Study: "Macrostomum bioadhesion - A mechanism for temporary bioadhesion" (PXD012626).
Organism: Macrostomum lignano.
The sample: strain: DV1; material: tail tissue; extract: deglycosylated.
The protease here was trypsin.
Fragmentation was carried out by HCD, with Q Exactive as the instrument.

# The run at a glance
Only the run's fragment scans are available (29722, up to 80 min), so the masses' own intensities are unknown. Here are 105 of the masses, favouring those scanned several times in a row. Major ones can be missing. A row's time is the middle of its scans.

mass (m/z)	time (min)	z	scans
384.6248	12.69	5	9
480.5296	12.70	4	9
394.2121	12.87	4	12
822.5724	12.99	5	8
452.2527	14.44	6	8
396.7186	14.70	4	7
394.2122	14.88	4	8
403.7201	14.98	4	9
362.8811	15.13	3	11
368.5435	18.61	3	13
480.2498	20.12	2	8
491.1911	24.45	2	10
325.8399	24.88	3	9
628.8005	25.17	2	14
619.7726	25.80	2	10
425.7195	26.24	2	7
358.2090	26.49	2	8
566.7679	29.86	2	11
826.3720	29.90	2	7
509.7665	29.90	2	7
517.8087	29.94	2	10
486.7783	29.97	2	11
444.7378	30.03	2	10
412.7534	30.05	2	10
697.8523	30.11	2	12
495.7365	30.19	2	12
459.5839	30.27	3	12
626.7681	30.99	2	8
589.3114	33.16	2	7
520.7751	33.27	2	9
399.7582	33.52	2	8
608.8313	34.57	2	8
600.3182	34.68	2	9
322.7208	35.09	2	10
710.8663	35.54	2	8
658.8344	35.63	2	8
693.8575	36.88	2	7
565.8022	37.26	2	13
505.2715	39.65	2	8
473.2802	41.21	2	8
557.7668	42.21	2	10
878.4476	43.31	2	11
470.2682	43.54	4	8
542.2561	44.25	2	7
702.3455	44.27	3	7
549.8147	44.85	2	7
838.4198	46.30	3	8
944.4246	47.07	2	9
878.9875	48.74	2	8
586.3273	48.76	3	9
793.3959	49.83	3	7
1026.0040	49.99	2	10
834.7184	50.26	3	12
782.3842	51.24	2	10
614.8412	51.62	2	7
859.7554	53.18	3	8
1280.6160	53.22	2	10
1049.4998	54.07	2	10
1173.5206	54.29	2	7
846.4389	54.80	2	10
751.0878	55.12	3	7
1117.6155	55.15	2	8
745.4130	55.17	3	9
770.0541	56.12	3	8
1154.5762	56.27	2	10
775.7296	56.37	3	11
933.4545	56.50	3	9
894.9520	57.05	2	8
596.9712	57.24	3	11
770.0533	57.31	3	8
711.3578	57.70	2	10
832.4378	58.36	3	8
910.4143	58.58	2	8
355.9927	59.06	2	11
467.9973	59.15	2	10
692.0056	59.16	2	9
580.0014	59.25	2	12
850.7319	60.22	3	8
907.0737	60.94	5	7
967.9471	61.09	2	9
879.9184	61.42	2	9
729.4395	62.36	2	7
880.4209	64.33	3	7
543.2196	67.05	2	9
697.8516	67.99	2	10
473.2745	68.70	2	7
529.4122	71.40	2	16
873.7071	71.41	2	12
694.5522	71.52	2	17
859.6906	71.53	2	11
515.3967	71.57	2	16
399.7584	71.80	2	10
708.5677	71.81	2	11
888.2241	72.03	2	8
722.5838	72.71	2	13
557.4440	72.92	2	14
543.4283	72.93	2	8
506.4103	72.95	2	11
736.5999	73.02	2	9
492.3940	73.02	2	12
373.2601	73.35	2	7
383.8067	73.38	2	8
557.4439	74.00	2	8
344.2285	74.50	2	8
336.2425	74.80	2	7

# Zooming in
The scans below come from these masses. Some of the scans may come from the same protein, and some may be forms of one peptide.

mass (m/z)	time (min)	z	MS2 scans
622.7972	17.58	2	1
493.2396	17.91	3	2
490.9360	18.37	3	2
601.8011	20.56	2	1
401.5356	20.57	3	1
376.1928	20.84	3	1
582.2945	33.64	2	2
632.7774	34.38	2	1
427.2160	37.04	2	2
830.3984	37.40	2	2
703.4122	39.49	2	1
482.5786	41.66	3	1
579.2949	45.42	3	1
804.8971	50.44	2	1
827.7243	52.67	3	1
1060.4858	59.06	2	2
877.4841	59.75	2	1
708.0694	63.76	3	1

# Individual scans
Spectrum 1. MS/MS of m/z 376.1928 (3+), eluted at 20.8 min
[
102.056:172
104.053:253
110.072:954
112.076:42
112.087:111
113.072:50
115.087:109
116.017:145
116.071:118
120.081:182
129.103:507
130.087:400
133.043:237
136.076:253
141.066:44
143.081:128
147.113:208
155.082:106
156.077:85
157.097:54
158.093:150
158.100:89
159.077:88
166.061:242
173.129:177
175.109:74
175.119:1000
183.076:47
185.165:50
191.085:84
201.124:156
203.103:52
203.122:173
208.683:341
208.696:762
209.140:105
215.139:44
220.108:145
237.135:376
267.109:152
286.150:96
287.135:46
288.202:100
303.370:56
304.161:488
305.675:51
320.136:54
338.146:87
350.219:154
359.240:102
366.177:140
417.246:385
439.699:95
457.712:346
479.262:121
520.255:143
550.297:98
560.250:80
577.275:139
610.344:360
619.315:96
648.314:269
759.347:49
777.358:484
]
Matched peaks: 175.119 = y1, 304.161 = y2, 417.246 = y3, 577.275 = y4, 648.314 = y5, 777.358 = y6, 457.712 = y7++, 350.219 = b3, 479.262 = b4, 550.297 = b5, 158.093 = y1-NH3, 286.150 = y2-H2O, 287.135 = y2-NH3, 560.250 = y4-NH3, 759.347 = y6-H2O, 185.165 = a2, 320.136 = int. HEA-H2O, 338.146 = int. HEA, 366.177 = int. VHE, 102.056 = imm(E), 110.072 = imm(H), 112.087 = imm(R-NH3), 133.043 = imm(C(cam))
Shortlist: {"IVHEAC[Carbamidomethyl]IER": "near certain, 99%"}

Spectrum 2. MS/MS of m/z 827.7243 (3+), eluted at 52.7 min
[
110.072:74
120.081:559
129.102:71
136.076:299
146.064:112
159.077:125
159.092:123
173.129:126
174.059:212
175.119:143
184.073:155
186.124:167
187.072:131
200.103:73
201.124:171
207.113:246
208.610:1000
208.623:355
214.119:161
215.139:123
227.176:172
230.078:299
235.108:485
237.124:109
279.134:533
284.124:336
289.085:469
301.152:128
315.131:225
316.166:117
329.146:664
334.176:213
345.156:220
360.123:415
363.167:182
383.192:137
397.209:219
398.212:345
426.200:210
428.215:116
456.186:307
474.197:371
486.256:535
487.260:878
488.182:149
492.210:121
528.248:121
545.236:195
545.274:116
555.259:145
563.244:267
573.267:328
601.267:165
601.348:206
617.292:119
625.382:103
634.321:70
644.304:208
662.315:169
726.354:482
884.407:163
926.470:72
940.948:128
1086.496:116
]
Matched peaks: 175.119 = y1, 528.248 = y4, 726.354 = y6, 926.470 = y8, 1086.496 = y9, 884.407 = y16++, 940.948 = y17++, 174.059 = b1, 289.085 = b2, 360.123 = b3, 488.182 = b4, 601.267 = b5, 146.064 = a1, 573.267 = a5, 110.072 = imm(H)
Shortlist: {"[Acetyl]-MDAQLLASLADSHC[Carbamidomethyl]SIPTEHSR": "near certain, 99%"}

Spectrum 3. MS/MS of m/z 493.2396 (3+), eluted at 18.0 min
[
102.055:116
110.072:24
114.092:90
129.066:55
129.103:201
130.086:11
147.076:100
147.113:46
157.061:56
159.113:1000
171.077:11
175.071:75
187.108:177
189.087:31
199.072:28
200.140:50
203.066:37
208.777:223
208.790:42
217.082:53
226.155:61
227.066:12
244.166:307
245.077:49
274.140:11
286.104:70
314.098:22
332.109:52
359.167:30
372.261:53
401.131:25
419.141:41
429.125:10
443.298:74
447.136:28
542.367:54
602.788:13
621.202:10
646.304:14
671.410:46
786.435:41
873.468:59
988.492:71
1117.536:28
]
Matched peaks: 147.113 = y1, 244.166 = y2, 372.261 = y3, 443.298 = y4, 542.367 = y5, 671.410 = y6, 786.435 = y7, 873.468 = y8, 988.492 = y9, 1117.536 = y10, 602.788 = y11++, 646.304 = y12++, 187.108 = b2, 274.140 = b3, 129.103 = y1-H2O, 130.086 = y1-NH3, 226.155 = y2-H2O, 159.113 = a2, 147.076 = int. SS-CO, 157.061 = int. SS-H2O, 175.071 = int. SS, 189.087 = int. SE-CO, 199.072 = int. SE-H2O, 200.140 = int. AK, 203.066 = int. DS, 217.082 = int. SE, 227.066 = int. ED-H2O, 245.077 = int. ED, 314.098 = int. SED-H2O, 332.109 = int. SED, 419.141 = int. SSED, 447.136 = int. EDSD, 102.055 = imm(E)
Shortlist: {"SVSSEDSDEVAKPK": "near certain, 99%"}

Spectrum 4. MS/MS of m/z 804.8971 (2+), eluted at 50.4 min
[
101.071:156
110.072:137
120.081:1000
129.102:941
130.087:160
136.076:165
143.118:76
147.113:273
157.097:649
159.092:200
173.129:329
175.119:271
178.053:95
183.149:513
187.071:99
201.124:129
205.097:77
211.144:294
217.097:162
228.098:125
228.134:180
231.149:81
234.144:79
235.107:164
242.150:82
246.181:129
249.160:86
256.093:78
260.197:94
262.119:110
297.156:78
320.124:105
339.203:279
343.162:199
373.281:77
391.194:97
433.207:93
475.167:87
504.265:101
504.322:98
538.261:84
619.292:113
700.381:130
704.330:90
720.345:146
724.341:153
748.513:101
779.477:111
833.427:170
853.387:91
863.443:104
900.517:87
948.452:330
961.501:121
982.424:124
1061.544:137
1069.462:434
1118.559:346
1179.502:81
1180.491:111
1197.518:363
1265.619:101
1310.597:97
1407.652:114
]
Matched peaks: 147.113 = y1, 246.181 = y2, 504.265 = y4, 619.292 = y5, 720.345 = y6, 833.427 = y7, 948.452 = y8, 1061.544 = y9, 1118.559 = y10, 1265.619 = y11, 157.097 = b2, 228.134 = b3, 343.162 = b4, 130.087 = y1-NH3, 129.102 = a2, 187.071 = int. AD, 205.097 = int. FG, 320.124 = int. DFG, 433.207 = int. VADF, 475.167 = int. TDEE, 120.081 = imm(F)
Shortlist: {"GVADFGLDLTDEEVK picked at isotope +1": "near certain, 99%"}

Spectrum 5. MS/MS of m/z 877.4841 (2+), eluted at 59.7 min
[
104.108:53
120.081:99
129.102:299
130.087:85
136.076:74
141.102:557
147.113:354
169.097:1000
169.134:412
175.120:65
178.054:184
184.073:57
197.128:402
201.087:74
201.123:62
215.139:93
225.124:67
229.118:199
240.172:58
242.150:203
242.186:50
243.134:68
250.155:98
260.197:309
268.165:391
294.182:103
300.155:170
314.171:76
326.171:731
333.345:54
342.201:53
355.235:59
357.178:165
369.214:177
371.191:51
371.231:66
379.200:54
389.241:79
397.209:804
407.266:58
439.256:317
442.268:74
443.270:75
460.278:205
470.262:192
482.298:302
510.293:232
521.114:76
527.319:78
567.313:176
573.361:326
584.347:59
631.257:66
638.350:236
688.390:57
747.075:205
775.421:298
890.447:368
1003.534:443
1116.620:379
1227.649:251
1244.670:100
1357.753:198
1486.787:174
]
Matched peaks: 147.113 = y1, 260.197 = y2, 389.241 = y3, 460.278 = y4, 573.361 = y5, 688.390 = y6, 775.421 = y7, 890.447 = y8, 1003.534 = y9, 1116.620 = y10, 1244.670 = y11, 1357.753 = y12, 1486.787 = y13, 169.097 = b2, 268.165 = b3, 397.209 = b4, 510.293 = b5, 638.350 = b6, 129.102 = y1-H2O, 130.087 = y1-NH3, 242.186 = y2-H2O, 371.231 = y3-H2O, 442.268 = y4-H2O, 1227.649 = y11-NH3, 250.155 = b3-H2O, 379.200 = b4-H2O, 141.102 = a2, 240.172 = a3, 369.214 = a4, 482.298 = a5, 169.134 = int. PV-CO, 197.128 = int. PV, 201.087 = int. AE, 201.123 = int. VE-CO, 215.139 = int. EL-CO, 225.124 = int. EL-H2O, 229.118 = int. VE, 242.150 = int. LQ, 243.134 = int. EL, 300.155 = int. DLA, 314.171 = int. LAE, 326.171 = int. PVE, 342.201 = int. VEL, 355.235 = int. LQL, 371.191 = int. ELQ, 439.256 = int. PVEL, 470.262 = int. VELQ, 567.313 = int. PVELQ
Shortlist: {"APVELQLLDSDLAELK": "near certain, 99%"}

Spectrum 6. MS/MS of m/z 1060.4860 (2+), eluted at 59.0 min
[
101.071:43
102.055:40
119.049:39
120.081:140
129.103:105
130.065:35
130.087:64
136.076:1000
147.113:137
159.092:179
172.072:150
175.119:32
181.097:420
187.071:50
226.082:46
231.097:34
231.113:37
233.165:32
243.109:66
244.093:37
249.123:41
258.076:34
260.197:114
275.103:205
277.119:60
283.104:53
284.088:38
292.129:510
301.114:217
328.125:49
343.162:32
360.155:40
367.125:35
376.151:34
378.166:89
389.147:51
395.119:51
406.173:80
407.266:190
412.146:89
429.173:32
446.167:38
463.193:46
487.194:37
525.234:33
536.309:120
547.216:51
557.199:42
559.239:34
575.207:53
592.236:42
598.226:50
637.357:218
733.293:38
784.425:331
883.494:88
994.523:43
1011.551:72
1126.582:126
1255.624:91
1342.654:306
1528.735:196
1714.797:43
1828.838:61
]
Matched peaks: 147.113 = y1, 260.197 = y2, 407.266 = y3, 536.309 = y4, 637.357 = y5, 784.425 = y6, 883.494 = y7, 1011.551 = y8, 1126.582 = y9, 1255.624 = y10, 1342.654 = y11, 1528.735 = y12, 1714.797 = y14, 1828.838 = y15, 292.129 = b2, 406.173 = b3, 463.193 = b4, 592.236 = b5, 129.103 = y1-H2O, 130.087 = y1-NH3, 994.523 = y8-NH3, 275.103 = b2-NH3, 389.147 = b3-NH3, 446.167 = b4-NH3, 575.207 = b5-NH3, 172.072 = int. NG, 187.071 = int. GE, 231.097 = int. TE, 231.113 = int. FT-H2O, 243.109 = int. QN, 244.093 = int. DQ, 249.123 = int. FT, 277.119 = int. EF, 283.104 = int. NGE-H2O, 301.114 = int. NGE, 343.162 = int. DQV, 360.155 = int. FTE-H2O, 378.166 = int. FTE, 429.173 = int. QNGE, 487.194 = int. NGEW, 525.234 = int. FTEF, 101.071 = imm(Q), 102.055 = imm(E), 120.081 = imm(F), 136.076 = imm(Y), 159.092 = imm(W)
Shortlist: {"YQNGEWSEDQVFTEFLK": "near certain, 99%"}

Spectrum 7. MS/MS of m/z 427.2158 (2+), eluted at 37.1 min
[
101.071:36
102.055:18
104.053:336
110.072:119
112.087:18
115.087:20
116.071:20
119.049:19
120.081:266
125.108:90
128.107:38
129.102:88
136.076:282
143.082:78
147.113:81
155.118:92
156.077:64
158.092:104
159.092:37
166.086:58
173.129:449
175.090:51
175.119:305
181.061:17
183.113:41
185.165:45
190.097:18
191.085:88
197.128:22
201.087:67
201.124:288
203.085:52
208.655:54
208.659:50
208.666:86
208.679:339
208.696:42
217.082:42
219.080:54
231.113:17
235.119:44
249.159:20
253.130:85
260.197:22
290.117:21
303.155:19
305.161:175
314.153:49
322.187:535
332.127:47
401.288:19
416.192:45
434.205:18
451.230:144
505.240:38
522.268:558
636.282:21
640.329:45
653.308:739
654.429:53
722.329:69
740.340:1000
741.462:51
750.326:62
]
Matched peaks: 175.119 = y1, 322.187 = y2, 451.230 = y3, 522.268 = y4, 653.308 = y5, 740.340 = y6, 201.124 = b2, 158.092 = y1-NH3, 305.161 = y2-NH3, 434.205 = y3-NH3, 505.240 = y4-NH3, 636.282 = y5-NH3, 722.329 = y6-H2O, 183.113 = b2-H2O, 314.153 = b3-H2O, 173.129 = a2, 175.090 = int. MA-CO, 191.085 = int. SM-CO, 201.087 = int. AE, 203.085 = int. MA, 219.080 = int. SM, 290.117 = int. SMA, 332.127 = int. MAE, 102.055 = imm(E), 104.053 = imm(M), 112.087 = imm(R-NH3), 120.081 = imm(F)
Shortlist: {"LSMAEFR": "near certain, 99%"}

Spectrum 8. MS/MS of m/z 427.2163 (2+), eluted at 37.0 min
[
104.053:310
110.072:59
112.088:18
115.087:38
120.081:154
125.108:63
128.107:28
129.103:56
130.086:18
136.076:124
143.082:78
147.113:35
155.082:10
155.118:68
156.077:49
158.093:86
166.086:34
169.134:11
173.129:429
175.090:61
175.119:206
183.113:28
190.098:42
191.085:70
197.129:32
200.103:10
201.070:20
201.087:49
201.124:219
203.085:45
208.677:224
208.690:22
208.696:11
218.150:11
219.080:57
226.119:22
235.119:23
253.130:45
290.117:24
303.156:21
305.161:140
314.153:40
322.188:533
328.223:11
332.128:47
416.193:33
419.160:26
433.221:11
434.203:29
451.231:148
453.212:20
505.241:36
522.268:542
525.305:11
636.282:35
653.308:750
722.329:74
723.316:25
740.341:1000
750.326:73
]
Same precursor as scan 7 and at about the same time. Shared peaks include that scan's b2, y1, y2, y3, y4, y5 and y6.
Matched peaks: 175.119 = y1, 322.188 = y2, 451.231 = y3, 522.268 = y4, 653.308 = y5, 740.341 = y6, 201.124 = b2, 158.093 = y1-NH3, 305.161 = y2-NH3, 433.221 = y3-H2O, 434.203 = y3-NH3, 505.241 = y4-NH3, 636.282 = y5-NH3, 722.329 = y6-H2O, 723.316 = y6-NH3, 183.113 = b2-H2O, 314.153 = b3-H2O, 173.129 = a2, 175.090 = int. MA-CO, 191.085 = int. SM-CO, 201.070 = int. SM-H2O, 201.087 = int. AE, 203.085 = int. MA, 219.080 = int. SM, 290.117 = int. SMA, 332.128 = int. MAE, 419.160 = int. SMAE, 104.053 = imm(M), 112.088 = imm(R-NH3), 120.081 = imm(F)
Shortlist: {"LSMAEFR": "near certain, 99%"}

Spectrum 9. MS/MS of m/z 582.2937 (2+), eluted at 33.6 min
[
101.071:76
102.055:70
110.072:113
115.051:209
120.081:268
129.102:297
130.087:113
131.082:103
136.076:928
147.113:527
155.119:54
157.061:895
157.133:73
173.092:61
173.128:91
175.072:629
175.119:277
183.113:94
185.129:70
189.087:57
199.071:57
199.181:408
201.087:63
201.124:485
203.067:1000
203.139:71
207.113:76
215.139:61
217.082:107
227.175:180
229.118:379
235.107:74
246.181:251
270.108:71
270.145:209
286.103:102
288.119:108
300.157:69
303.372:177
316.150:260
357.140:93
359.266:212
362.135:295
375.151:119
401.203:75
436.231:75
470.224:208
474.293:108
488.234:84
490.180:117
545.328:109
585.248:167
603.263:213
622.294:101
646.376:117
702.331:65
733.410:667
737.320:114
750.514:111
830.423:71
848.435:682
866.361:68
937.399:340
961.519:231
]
Matched peaks: 147.113 = y1, 246.181 = y2, 359.266 = y3, 474.293 = y4, 545.328 = y5, 646.376 = y6, 733.410 = y7, 848.435 = y8, 961.519 = y9, 203.067 = b2, 316.150 = b3, 129.102 = y1-H2O, 130.087 = y1-NH3, 830.423 = y8-H2O, 175.072 = a2, 270.108 = int. TAD-H2O, 288.119 = int. TAD, 300.157 = int. ADL, 375.151 = int. DSTA, 401.203 = int. TADL
Shortlist: {"SDLDSTADLVK": "near certain, 99%"}

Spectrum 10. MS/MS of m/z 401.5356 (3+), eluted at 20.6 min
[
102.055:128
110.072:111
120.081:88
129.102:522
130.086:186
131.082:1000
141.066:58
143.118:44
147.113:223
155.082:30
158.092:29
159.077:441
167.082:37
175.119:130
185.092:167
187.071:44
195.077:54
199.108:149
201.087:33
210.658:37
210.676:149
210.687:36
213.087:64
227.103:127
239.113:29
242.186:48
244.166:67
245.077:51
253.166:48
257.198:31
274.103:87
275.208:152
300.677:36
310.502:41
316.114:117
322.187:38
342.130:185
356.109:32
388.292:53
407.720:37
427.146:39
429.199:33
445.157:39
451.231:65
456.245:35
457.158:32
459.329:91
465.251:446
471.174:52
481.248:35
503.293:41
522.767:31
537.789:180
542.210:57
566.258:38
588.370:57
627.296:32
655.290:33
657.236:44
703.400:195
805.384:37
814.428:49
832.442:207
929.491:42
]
Matched peaks: 147.113 = y1, 275.208 = y2, 388.292 = y3, 459.329 = y4, 588.370 = y5, 703.400 = y6, 832.442 = y7, 929.491 = y8, 465.251 = y8++, 310.502 = y8+++, 522.767 = y9++, 159.077 = b2, 274.103 = b3, 129.102 = y1-H2O, 130.086 = y1-NH3, 257.198 = y2-H2O, 814.428 = y7-H2O, 407.720 = y7-H2O++, 456.245 = y8-H2O++, 141.066 = b2-H2O, 131.082 = a2, 185.092 = int. DP-CO, 187.071 = int. AD, 199.108 = int. PE-CO, 201.087 = int. EA, 213.087 = int. DP, 227.103 = int. PE, 242.186 = int. LK, 245.077 = int. ED, 316.114 = int. DEA, 342.130 = int. DPE, 429.199 = int. DEAL, 445.157 = int. EDEA, 457.158 = int. DPED, 471.174 = int. PEDE, 542.210 = int. PEDEA, 655.290 = int. PEDEAL, 102.055 = imm(E)
Shortlist: {"SADPEDEALKK": "near certain, 99%"}

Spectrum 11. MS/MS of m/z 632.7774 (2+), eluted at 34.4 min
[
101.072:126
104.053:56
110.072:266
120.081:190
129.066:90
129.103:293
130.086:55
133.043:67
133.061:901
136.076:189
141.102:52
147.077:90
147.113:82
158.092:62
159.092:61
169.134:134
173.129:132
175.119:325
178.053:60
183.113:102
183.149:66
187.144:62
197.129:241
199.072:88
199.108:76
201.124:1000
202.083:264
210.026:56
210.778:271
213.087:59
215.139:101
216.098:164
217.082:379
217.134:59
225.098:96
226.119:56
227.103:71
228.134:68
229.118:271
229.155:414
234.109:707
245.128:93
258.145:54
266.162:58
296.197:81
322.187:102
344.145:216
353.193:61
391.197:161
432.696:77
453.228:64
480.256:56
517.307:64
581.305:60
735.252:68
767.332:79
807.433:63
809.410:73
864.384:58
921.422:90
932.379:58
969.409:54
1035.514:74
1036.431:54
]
Matched peaks: 175.119 = y1, 480.256 = y4, 767.332 = y7, 864.384 = y8, 432.696 = y8++, 1036.431 = y10, 229.118 = b2, 344.145 = b3, 158.092 = y1-NH3, 201.124 = a2, 120.081 = imm(F)
Shortlist: {"DLDGPGDDFTGR": "near certain, 99%"}

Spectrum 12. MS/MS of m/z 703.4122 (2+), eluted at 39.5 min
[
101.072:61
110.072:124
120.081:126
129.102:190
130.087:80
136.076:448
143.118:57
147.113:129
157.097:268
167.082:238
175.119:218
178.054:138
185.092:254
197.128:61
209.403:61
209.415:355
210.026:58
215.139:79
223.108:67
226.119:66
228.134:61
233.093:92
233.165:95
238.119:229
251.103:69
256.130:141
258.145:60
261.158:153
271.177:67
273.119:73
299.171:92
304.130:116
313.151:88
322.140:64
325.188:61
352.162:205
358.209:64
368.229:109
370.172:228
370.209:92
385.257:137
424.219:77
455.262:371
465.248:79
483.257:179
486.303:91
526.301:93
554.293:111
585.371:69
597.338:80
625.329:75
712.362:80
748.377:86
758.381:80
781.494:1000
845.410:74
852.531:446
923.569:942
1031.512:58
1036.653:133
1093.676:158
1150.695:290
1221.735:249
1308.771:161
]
Matched peaks: 175.119 = y1, 385.257 = y3, 486.303 = y4, 585.371 = y5, 781.494 = y7, 852.531 = y8, 923.569 = y9, 1036.653 = y10, 1093.676 = y11, 1150.695 = y12, 1221.735 = y13, 1308.771 = y14, 185.092 = b2, 256.130 = b3, 313.151 = b4, 370.172 = b5, 483.257 = b6, 554.293 = b7, 625.329 = b8, 271.177 = y2-NH3, 368.229 = y3-NH3, 167.082 = b2-H2O, 238.119 = b3-H2O, 352.162 = b5-H2O, 465.248 = b6-H2O, 157.097 = a2, 228.134 = a3, 455.262 = a6, 526.301 = a7, 597.338 = a8, 197.128 = int. PV, 273.119 = int. SAGG, 299.171 = int. AGGI
Shortlist: {"PSAGGIAAPVVTPLR": "near certain, 99%"}

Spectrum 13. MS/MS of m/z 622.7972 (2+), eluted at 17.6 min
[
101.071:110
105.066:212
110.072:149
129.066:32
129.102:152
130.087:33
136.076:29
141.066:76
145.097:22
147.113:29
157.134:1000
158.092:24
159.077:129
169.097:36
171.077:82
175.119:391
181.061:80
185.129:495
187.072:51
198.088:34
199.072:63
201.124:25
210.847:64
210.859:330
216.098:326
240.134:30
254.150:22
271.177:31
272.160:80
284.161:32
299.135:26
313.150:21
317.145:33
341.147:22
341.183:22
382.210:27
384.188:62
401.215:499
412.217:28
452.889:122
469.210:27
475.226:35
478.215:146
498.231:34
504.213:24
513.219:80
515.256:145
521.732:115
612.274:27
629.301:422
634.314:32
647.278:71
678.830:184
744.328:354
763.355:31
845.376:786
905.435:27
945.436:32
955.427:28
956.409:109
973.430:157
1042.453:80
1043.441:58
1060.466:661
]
Matched peaks: 175.119 = y1, 401.215 = y3, 515.256 = y4, 629.301 = y5, 744.328 = y6, 845.376 = y7, 973.430 = y8, 1060.466 = y9, 185.129 = b2, 272.160 = b3, 158.092 = y1-NH3, 384.188 = y3-NH3, 498.231 = y4-NH3, 612.274 = y5-NH3, 955.427 = y8-H2O, 956.409 = y8-NH3, 478.215 = y8-H2O++, 1042.453 = y9-H2O, 1043.441 = y9-NH3, 521.732 = y9-H2O++, 254.150 = b3-H2O, 382.210 = b4-H2O, 157.134 = a2, 198.088 = int. SQ-H2O, 201.124 = int. LS, 216.098 = int. SQ, 299.135 = int. SQT-H2O, 317.145 = int. SQT, 341.147 = int. NPE, 101.071 = imm(Q)
Shortlist: {"ALSQTDNNPER": "near certain, 99%"}

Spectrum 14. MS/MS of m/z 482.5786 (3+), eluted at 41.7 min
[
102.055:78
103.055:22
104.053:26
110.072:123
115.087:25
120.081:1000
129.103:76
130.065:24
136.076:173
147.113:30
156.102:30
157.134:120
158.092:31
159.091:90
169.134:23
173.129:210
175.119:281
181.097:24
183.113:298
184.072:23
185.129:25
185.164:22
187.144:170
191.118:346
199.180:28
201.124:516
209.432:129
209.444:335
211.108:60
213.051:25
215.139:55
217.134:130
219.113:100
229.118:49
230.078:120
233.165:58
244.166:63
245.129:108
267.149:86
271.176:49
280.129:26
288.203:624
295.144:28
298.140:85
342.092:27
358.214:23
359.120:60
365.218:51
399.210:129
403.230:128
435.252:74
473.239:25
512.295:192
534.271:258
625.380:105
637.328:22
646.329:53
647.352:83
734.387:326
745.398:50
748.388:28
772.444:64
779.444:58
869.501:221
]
Matched peaks: 175.119 = y1, 399.210 = y3, 512.295 = y4, 625.380 = y5, 772.444 = y6, 869.501 = y7, 435.252 = y7++, 219.113 = b2, 158.092 = y1-NH3, 191.118 = a2, 358.214 = int. PFI, 359.120 = int. NDE, 102.055 = imm(E), 110.072 = imm(H), 120.081 = imm(F)
Shortlist: {"AFNDEPFILSHR": "near certain, 99%"}

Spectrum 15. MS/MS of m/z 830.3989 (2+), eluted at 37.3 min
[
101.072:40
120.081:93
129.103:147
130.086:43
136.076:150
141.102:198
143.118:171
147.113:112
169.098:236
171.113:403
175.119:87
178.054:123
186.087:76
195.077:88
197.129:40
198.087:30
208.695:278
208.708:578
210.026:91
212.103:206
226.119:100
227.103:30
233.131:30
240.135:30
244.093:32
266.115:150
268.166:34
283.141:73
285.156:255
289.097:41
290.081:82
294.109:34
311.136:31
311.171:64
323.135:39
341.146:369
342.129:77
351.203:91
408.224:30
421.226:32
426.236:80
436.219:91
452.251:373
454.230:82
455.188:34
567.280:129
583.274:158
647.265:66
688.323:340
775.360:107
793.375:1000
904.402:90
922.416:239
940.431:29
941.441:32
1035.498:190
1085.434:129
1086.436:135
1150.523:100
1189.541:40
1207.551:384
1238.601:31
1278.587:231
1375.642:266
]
Matched peaks: 147.113 = y1, 351.203 = y3, 452.251 = y4, 567.280 = y5, 793.375 = y7, 922.416 = y8, 1035.498 = y9, 1150.523 = y10, 1207.551 = y11, 1278.587 = y12, 1375.642 = y13, 688.323 = y13++, 171.113 = b2, 285.156 = b3, 129.103 = y1-H2O, 130.086 = y1-NH3, 775.360 = y7-H2O, 904.402 = y8-H2O, 1189.541 = y11-H2O, 436.219 = b5-NH3, 143.118 = a2, 141.102 = int. PA-CO, 169.098 = int. PA, 186.087 = int. AN, 212.103 = int. NP, 226.119 = int. PAG, 227.103 = int. EP, 244.093 = int. AGD, 283.141 = int. ANP, 341.146 = int. PAGD, 342.129 = int. PED, 454.230 = int. PAGDL, 583.274 = int. PAGDLE, 647.265 = int. PEDTGF, 120.081 = imm(F)
Shortlist: {"VANPAGDLEPEDTGFK": "near certain, 99%"}

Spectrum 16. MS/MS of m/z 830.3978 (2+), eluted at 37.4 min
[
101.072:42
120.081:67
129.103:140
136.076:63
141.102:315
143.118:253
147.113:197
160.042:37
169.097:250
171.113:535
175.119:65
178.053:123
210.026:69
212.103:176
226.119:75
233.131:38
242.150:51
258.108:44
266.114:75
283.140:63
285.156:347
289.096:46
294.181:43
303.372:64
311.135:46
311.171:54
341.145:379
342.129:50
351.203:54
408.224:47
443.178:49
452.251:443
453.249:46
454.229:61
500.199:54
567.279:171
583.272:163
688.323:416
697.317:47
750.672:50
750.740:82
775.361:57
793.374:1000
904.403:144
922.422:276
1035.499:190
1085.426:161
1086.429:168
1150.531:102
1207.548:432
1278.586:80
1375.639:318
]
The same precursor as scan 15 and at about the same time. Recurring here: scan 15's y7, y8, y9, y10, y11, y12, y13 and y13++.
Matched peaks: 147.113 = y1, 294.181 = y2, 351.203 = y3, 452.251 = y4, 567.279 = y5, 793.374 = y7, 922.422 = y8, 1035.499 = y9, 1150.531 = y10, 1207.548 = y11, 1278.586 = y12, 1375.639 = y13, 688.323 = y13++, 171.113 = b2, 285.156 = b3, 453.249 = b5, 129.103 = y1-H2O, 775.361 = y7-H2O, 904.403 = y8-H2O, 143.118 = a2, 141.102 = int. PA-CO, 169.097 = int. PA, 212.103 = int. NP, 226.119 = int. PAG, 283.140 = int. ANP, 341.145 = int. PAGD, 342.129 = int. PED, 443.178 = int. PEDT, 454.229 = int. PAGDL, 500.199 = int. PEDTG, 583.272 = int. PAGDLE, 120.081 = imm(F)
Shortlist: {"VANPAGDLEPEDTGFK": "near certain, 99%"}

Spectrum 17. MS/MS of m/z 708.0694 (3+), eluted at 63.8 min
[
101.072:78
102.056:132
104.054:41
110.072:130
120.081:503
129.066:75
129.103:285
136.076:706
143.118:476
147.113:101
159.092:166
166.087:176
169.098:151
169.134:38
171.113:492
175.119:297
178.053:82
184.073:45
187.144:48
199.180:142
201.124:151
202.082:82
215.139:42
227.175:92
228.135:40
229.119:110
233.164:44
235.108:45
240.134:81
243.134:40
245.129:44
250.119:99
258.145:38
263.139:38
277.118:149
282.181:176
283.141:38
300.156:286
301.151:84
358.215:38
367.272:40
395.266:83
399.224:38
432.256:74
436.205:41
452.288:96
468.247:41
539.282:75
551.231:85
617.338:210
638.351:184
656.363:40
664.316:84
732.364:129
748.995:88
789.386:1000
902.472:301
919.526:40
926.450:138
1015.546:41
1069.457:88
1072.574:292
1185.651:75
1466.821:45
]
Matched peaks: 175.119 = y1, 432.256 = y4, 617.338 = y6, 732.364 = y7, 789.386 = y8, 902.472 = y9, 1015.546 = y10, 1072.574 = y11, 1185.651 = y12, 1466.821 = y15, 171.113 = b2, 300.156 = b3, 399.224 = b4, 656.363 = b7, 539.282 = b6-H2O, 638.351 = b7-H2O, 919.526 = b10-H2O, 143.118 = a2, 169.098 = int. PA, 199.180 = int. LI-CO, 201.124 = int. TV, 227.175 = int. LI, 229.119 = int. VE, 240.134 = int. VGT-H2O, 258.145 = int. VGT, 282.181 = int. PAL, 395.266 = int. PALI, 452.288 = int. PALIG, 102.056 = imm(E)
Shortlist: {"AVEVGTVPALIGLLGDNASAVR": "near certain, 99%"}

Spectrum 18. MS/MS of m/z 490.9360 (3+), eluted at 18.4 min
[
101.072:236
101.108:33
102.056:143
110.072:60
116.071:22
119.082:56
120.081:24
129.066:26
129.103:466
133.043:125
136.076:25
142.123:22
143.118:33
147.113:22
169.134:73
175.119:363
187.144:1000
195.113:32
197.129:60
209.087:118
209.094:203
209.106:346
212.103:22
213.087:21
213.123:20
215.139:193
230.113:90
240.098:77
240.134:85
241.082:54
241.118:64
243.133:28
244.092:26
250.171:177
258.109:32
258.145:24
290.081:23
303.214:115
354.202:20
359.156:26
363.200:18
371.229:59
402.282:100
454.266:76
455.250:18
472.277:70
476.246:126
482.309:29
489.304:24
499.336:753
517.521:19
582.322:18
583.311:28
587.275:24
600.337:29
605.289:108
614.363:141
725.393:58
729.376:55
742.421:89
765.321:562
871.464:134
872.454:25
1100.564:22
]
Matched peaks: 175.119 = y1, 303.214 = y2, 402.282 = y3, 499.336 = y4, 250.171 = y4++, 614.363 = y5, 742.421 = y6, 871.464 = y7, 1100.564 = y9, 258.145 = b2, 371.229 = b3, 472.277 = b4, 600.337 = b5, 729.376 = b6, 482.309 = y4-NH3, 725.393 = y6-NH3, 363.200 = y6-NH3++, 240.134 = b2-H2O, 241.118 = b2-NH3, 354.202 = b3-NH3, 454.266 = b4-H2O, 455.250 = b4-NH3, 582.322 = b5-H2O, 583.311 = b5-NH3, 101.108 = a1, 359.156 = int. TQE, 101.072 = imm(Q), 102.056 = imm(E)
Shortlist: {"KELTQEQDPVKR": "near certain, 99%"}

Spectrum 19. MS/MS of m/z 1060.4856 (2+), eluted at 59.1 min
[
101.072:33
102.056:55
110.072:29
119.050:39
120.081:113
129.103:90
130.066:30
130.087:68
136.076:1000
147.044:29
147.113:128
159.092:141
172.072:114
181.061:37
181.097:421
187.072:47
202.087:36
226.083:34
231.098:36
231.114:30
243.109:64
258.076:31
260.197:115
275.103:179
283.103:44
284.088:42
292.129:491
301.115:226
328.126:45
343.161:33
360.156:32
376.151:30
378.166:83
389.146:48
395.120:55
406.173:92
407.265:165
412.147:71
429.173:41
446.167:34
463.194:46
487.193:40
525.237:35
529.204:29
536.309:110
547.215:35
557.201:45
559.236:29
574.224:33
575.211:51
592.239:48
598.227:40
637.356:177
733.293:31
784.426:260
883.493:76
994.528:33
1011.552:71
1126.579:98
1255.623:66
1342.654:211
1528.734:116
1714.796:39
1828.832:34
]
The same precursor as scan 6 and at about the same time. The peaks in common include that scan's y7, y8, y9, y10, y11, y12, y14 and y15.
Matched peaks: 147.113 = y1, 260.197 = y2, 407.265 = y3, 536.309 = y4, 637.356 = y5, 784.426 = y6, 883.493 = y7, 1011.552 = y8, 1126.579 = y9, 1255.623 = y10, 1342.654 = y11, 1528.734 = y12, 1714.796 = y14, 1828.832 = y15, 292.129 = b2, 406.173 = b3, 463.194 = b4, 592.239 = b5, 129.103 = y1-H2O, 130.087 = y1-NH3, 994.528 = y8-NH3, 275.103 = b2-NH3, 389.146 = b3-NH3, 446.167 = b4-NH3, 574.224 = b5-H2O, 575.211 = b5-NH3, 172.072 = int. NG, 187.072 = int. GE, 231.098 = int. TE, 243.109 = int. QN, 283.103 = int. NGE-H2O, 301.115 = int. NGE, 343.161 = int. DQV, 360.156 = int. FTE-H2O, 378.166 = int. FTE, 429.173 = int. QNGE, 487.193 = int. NGEW, 525.237 = int. FTEF, 101.072 = imm(Q), 102.056 = imm(E), 120.081 = imm(F), 136.076 = imm(Y), 159.092 = imm(W)
Shortlist: {"YQNGEWSEDQVFTEFLK": "near certain, 99%"}

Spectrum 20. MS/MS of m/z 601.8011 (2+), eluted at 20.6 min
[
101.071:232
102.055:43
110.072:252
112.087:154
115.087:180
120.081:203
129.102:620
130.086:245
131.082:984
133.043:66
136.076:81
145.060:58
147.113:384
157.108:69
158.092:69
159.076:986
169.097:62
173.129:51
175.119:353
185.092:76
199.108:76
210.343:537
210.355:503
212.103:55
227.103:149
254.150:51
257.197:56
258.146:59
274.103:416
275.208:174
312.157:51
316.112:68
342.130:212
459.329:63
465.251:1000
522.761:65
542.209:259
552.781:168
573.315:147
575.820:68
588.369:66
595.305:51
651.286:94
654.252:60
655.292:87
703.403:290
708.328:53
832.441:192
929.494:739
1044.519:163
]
The same neutral mass as scan 10, in a different charge state and at about the same time. Shared peaks include scan 10's y2, y4, y5, y6, y7, y8, y8++ and y9++.
Matched peaks: 147.113 = y1, 275.208 = y2, 459.329 = y4, 588.369 = y5, 703.403 = y6, 832.441 = y7, 929.494 = y8, 465.251 = y8++, 1044.519 = y9, 522.761 = y9++, 159.076 = b2, 274.103 = b3, 129.102 = y1-H2O, 130.086 = y1-NH3, 257.197 = y2-H2O, 131.082 = a2, 199.108 = int. PE-CO, 227.103 = int. PE, 316.112 = int. DEA, 342.130 = int. DPE, 542.209 = int. PEDEA, 655.292 = int. PEDEAL, 102.055 = imm(E)
Shortlist: {"SADPEDEALKK": "near certain, 99%"}

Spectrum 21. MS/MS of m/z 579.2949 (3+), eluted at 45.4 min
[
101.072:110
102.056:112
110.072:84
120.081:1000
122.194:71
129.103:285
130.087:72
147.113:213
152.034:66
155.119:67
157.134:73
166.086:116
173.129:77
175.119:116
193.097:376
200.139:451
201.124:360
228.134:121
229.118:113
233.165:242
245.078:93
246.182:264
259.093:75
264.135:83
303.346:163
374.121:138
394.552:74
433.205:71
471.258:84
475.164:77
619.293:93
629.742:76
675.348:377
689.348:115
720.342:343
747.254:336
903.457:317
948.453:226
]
Matched peaks: 147.113 = y1, 246.182 = y2, 619.293 = y5, 720.342 = y6, 948.453 = y8, 471.258 = b5, 675.348 = b7, 903.457 = b9, 129.103 = y1-H2O, 130.087 = y1-NH3, 201.124 = int. LD-CO, 228.134 = int. GVA, 229.118 = int. LD, 245.078 = int. DE, 259.093 = int. EE, 374.121 = int. DEE, 102.056 = imm(E), 120.081 = imm(F)
Shortlist: {"KGVADFGLDLTDEEVK": "very likely, 95%"}

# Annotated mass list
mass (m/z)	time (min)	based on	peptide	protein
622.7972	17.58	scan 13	ALSQTDNNPER	Ubiquitin carboxyl-terminal hydrolase 14 (A0A1I8GJS3)
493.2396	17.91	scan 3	SVSSEDSDEVAKPK	Peptidyl-prolyl cis-trans isomerase (A0A267GXI0)
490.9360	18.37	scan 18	KELTQEQDPVKR	Uncharacterized protein (A0A267GMD2)
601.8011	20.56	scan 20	SADPEDEALKK	Rho GDP-dissociation inhibitor 3 (A0A1I8HRT4)
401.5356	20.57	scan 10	SADPEDEALKK	Rho GDP-dissociation inhibitor 3 (A0A1I8HRT4)
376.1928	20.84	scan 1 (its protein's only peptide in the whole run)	IVHEAC[Carbamidomethyl]IER	Methionine aminopeptidase (A0A1I8GE66) (rests on one peptide)
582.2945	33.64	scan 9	SDLDSTADLVK	Peptidyl-prolyl cis-trans isomerase (A0A267GXI0)
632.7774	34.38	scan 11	DLDGPGDDFTGR	Peptidyl-prolyl cis-trans isomerase (A0A267GXI0)
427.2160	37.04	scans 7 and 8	LSMAEFR	Uncharacterized protein (A0A267GMD2)
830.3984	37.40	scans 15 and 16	VANPAGDLEPEDTGFK	Rho GDP-dissociation inhibitor 3 (A0A1I8HRT4)
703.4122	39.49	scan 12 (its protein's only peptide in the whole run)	PSAGGIAAPVVTPLR	Annexin (A0A1I8J288) (rests on one peptide)
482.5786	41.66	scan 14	AFNDEPFILSHR	Peptidyl-prolyl cis-trans isomerase (A0A267GXI0)
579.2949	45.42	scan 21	KGVADFGLDLTDEEVK	Uncharacterized protein (A0A267GMD2)
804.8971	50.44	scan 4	GVADFGLDLTDEEVK picked at isotope +1	Uncharacterized protein (A0A267GMD2)
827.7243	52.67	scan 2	[Acetyl]-MDAQLLASLADSHC[Carbamidomethyl]SIPTEHSR	Ubiquitin carboxyl-terminal hydrolase 14 (A0A1I8GJS3)
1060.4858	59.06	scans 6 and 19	YQNGEWSEDQVFTEFLK	Uncharacterized protein (A0A267GMD2)
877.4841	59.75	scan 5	APVELQLLDSDLAELK	Rho GDP-dissociation inhibitor 3 (A0A1I8HRT4)
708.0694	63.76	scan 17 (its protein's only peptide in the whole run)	AVEVGTVPALIGLLGDNASAVR	Condensin complex subunit 1 C-terminal domain-containing protein (A0A267ETD1) (rests on one peptide)

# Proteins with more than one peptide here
- Scans 2 and 13: 2 peptides of Ubiquitin carboxyl-terminal hydrolase 14 (A0A1I8GJS3). These scans cover residues 431-452 and 1125-1135 of its 1232 residues.
- Scans 3, 9, 11 and 14: 4 peptides of Peptidyl-prolyl cis-trans isomerase (BOX15_Mlig012324g1, A0A267GXI0). These scans cover residues 23-36, 51-62, 130-141 and 225-235 of its 238 residues.
- Scans 4, 6, 7, 8, 18, 19 and 21: 5 peptides of Uncharacterized protein (BOX15_Mlig017698g1, A0A267GMD2). These scans cover residues 17-28, 59-81 and 148-164 of its 208 residues.
- Scans 5, 10, 15, 16 and 20: 3 peptides of Rho GDP-dissociation inhibitor 3 (A0A1I8HRT4). These scans cover residues 5-20, 32-42 and 79-94 of its 200 residues.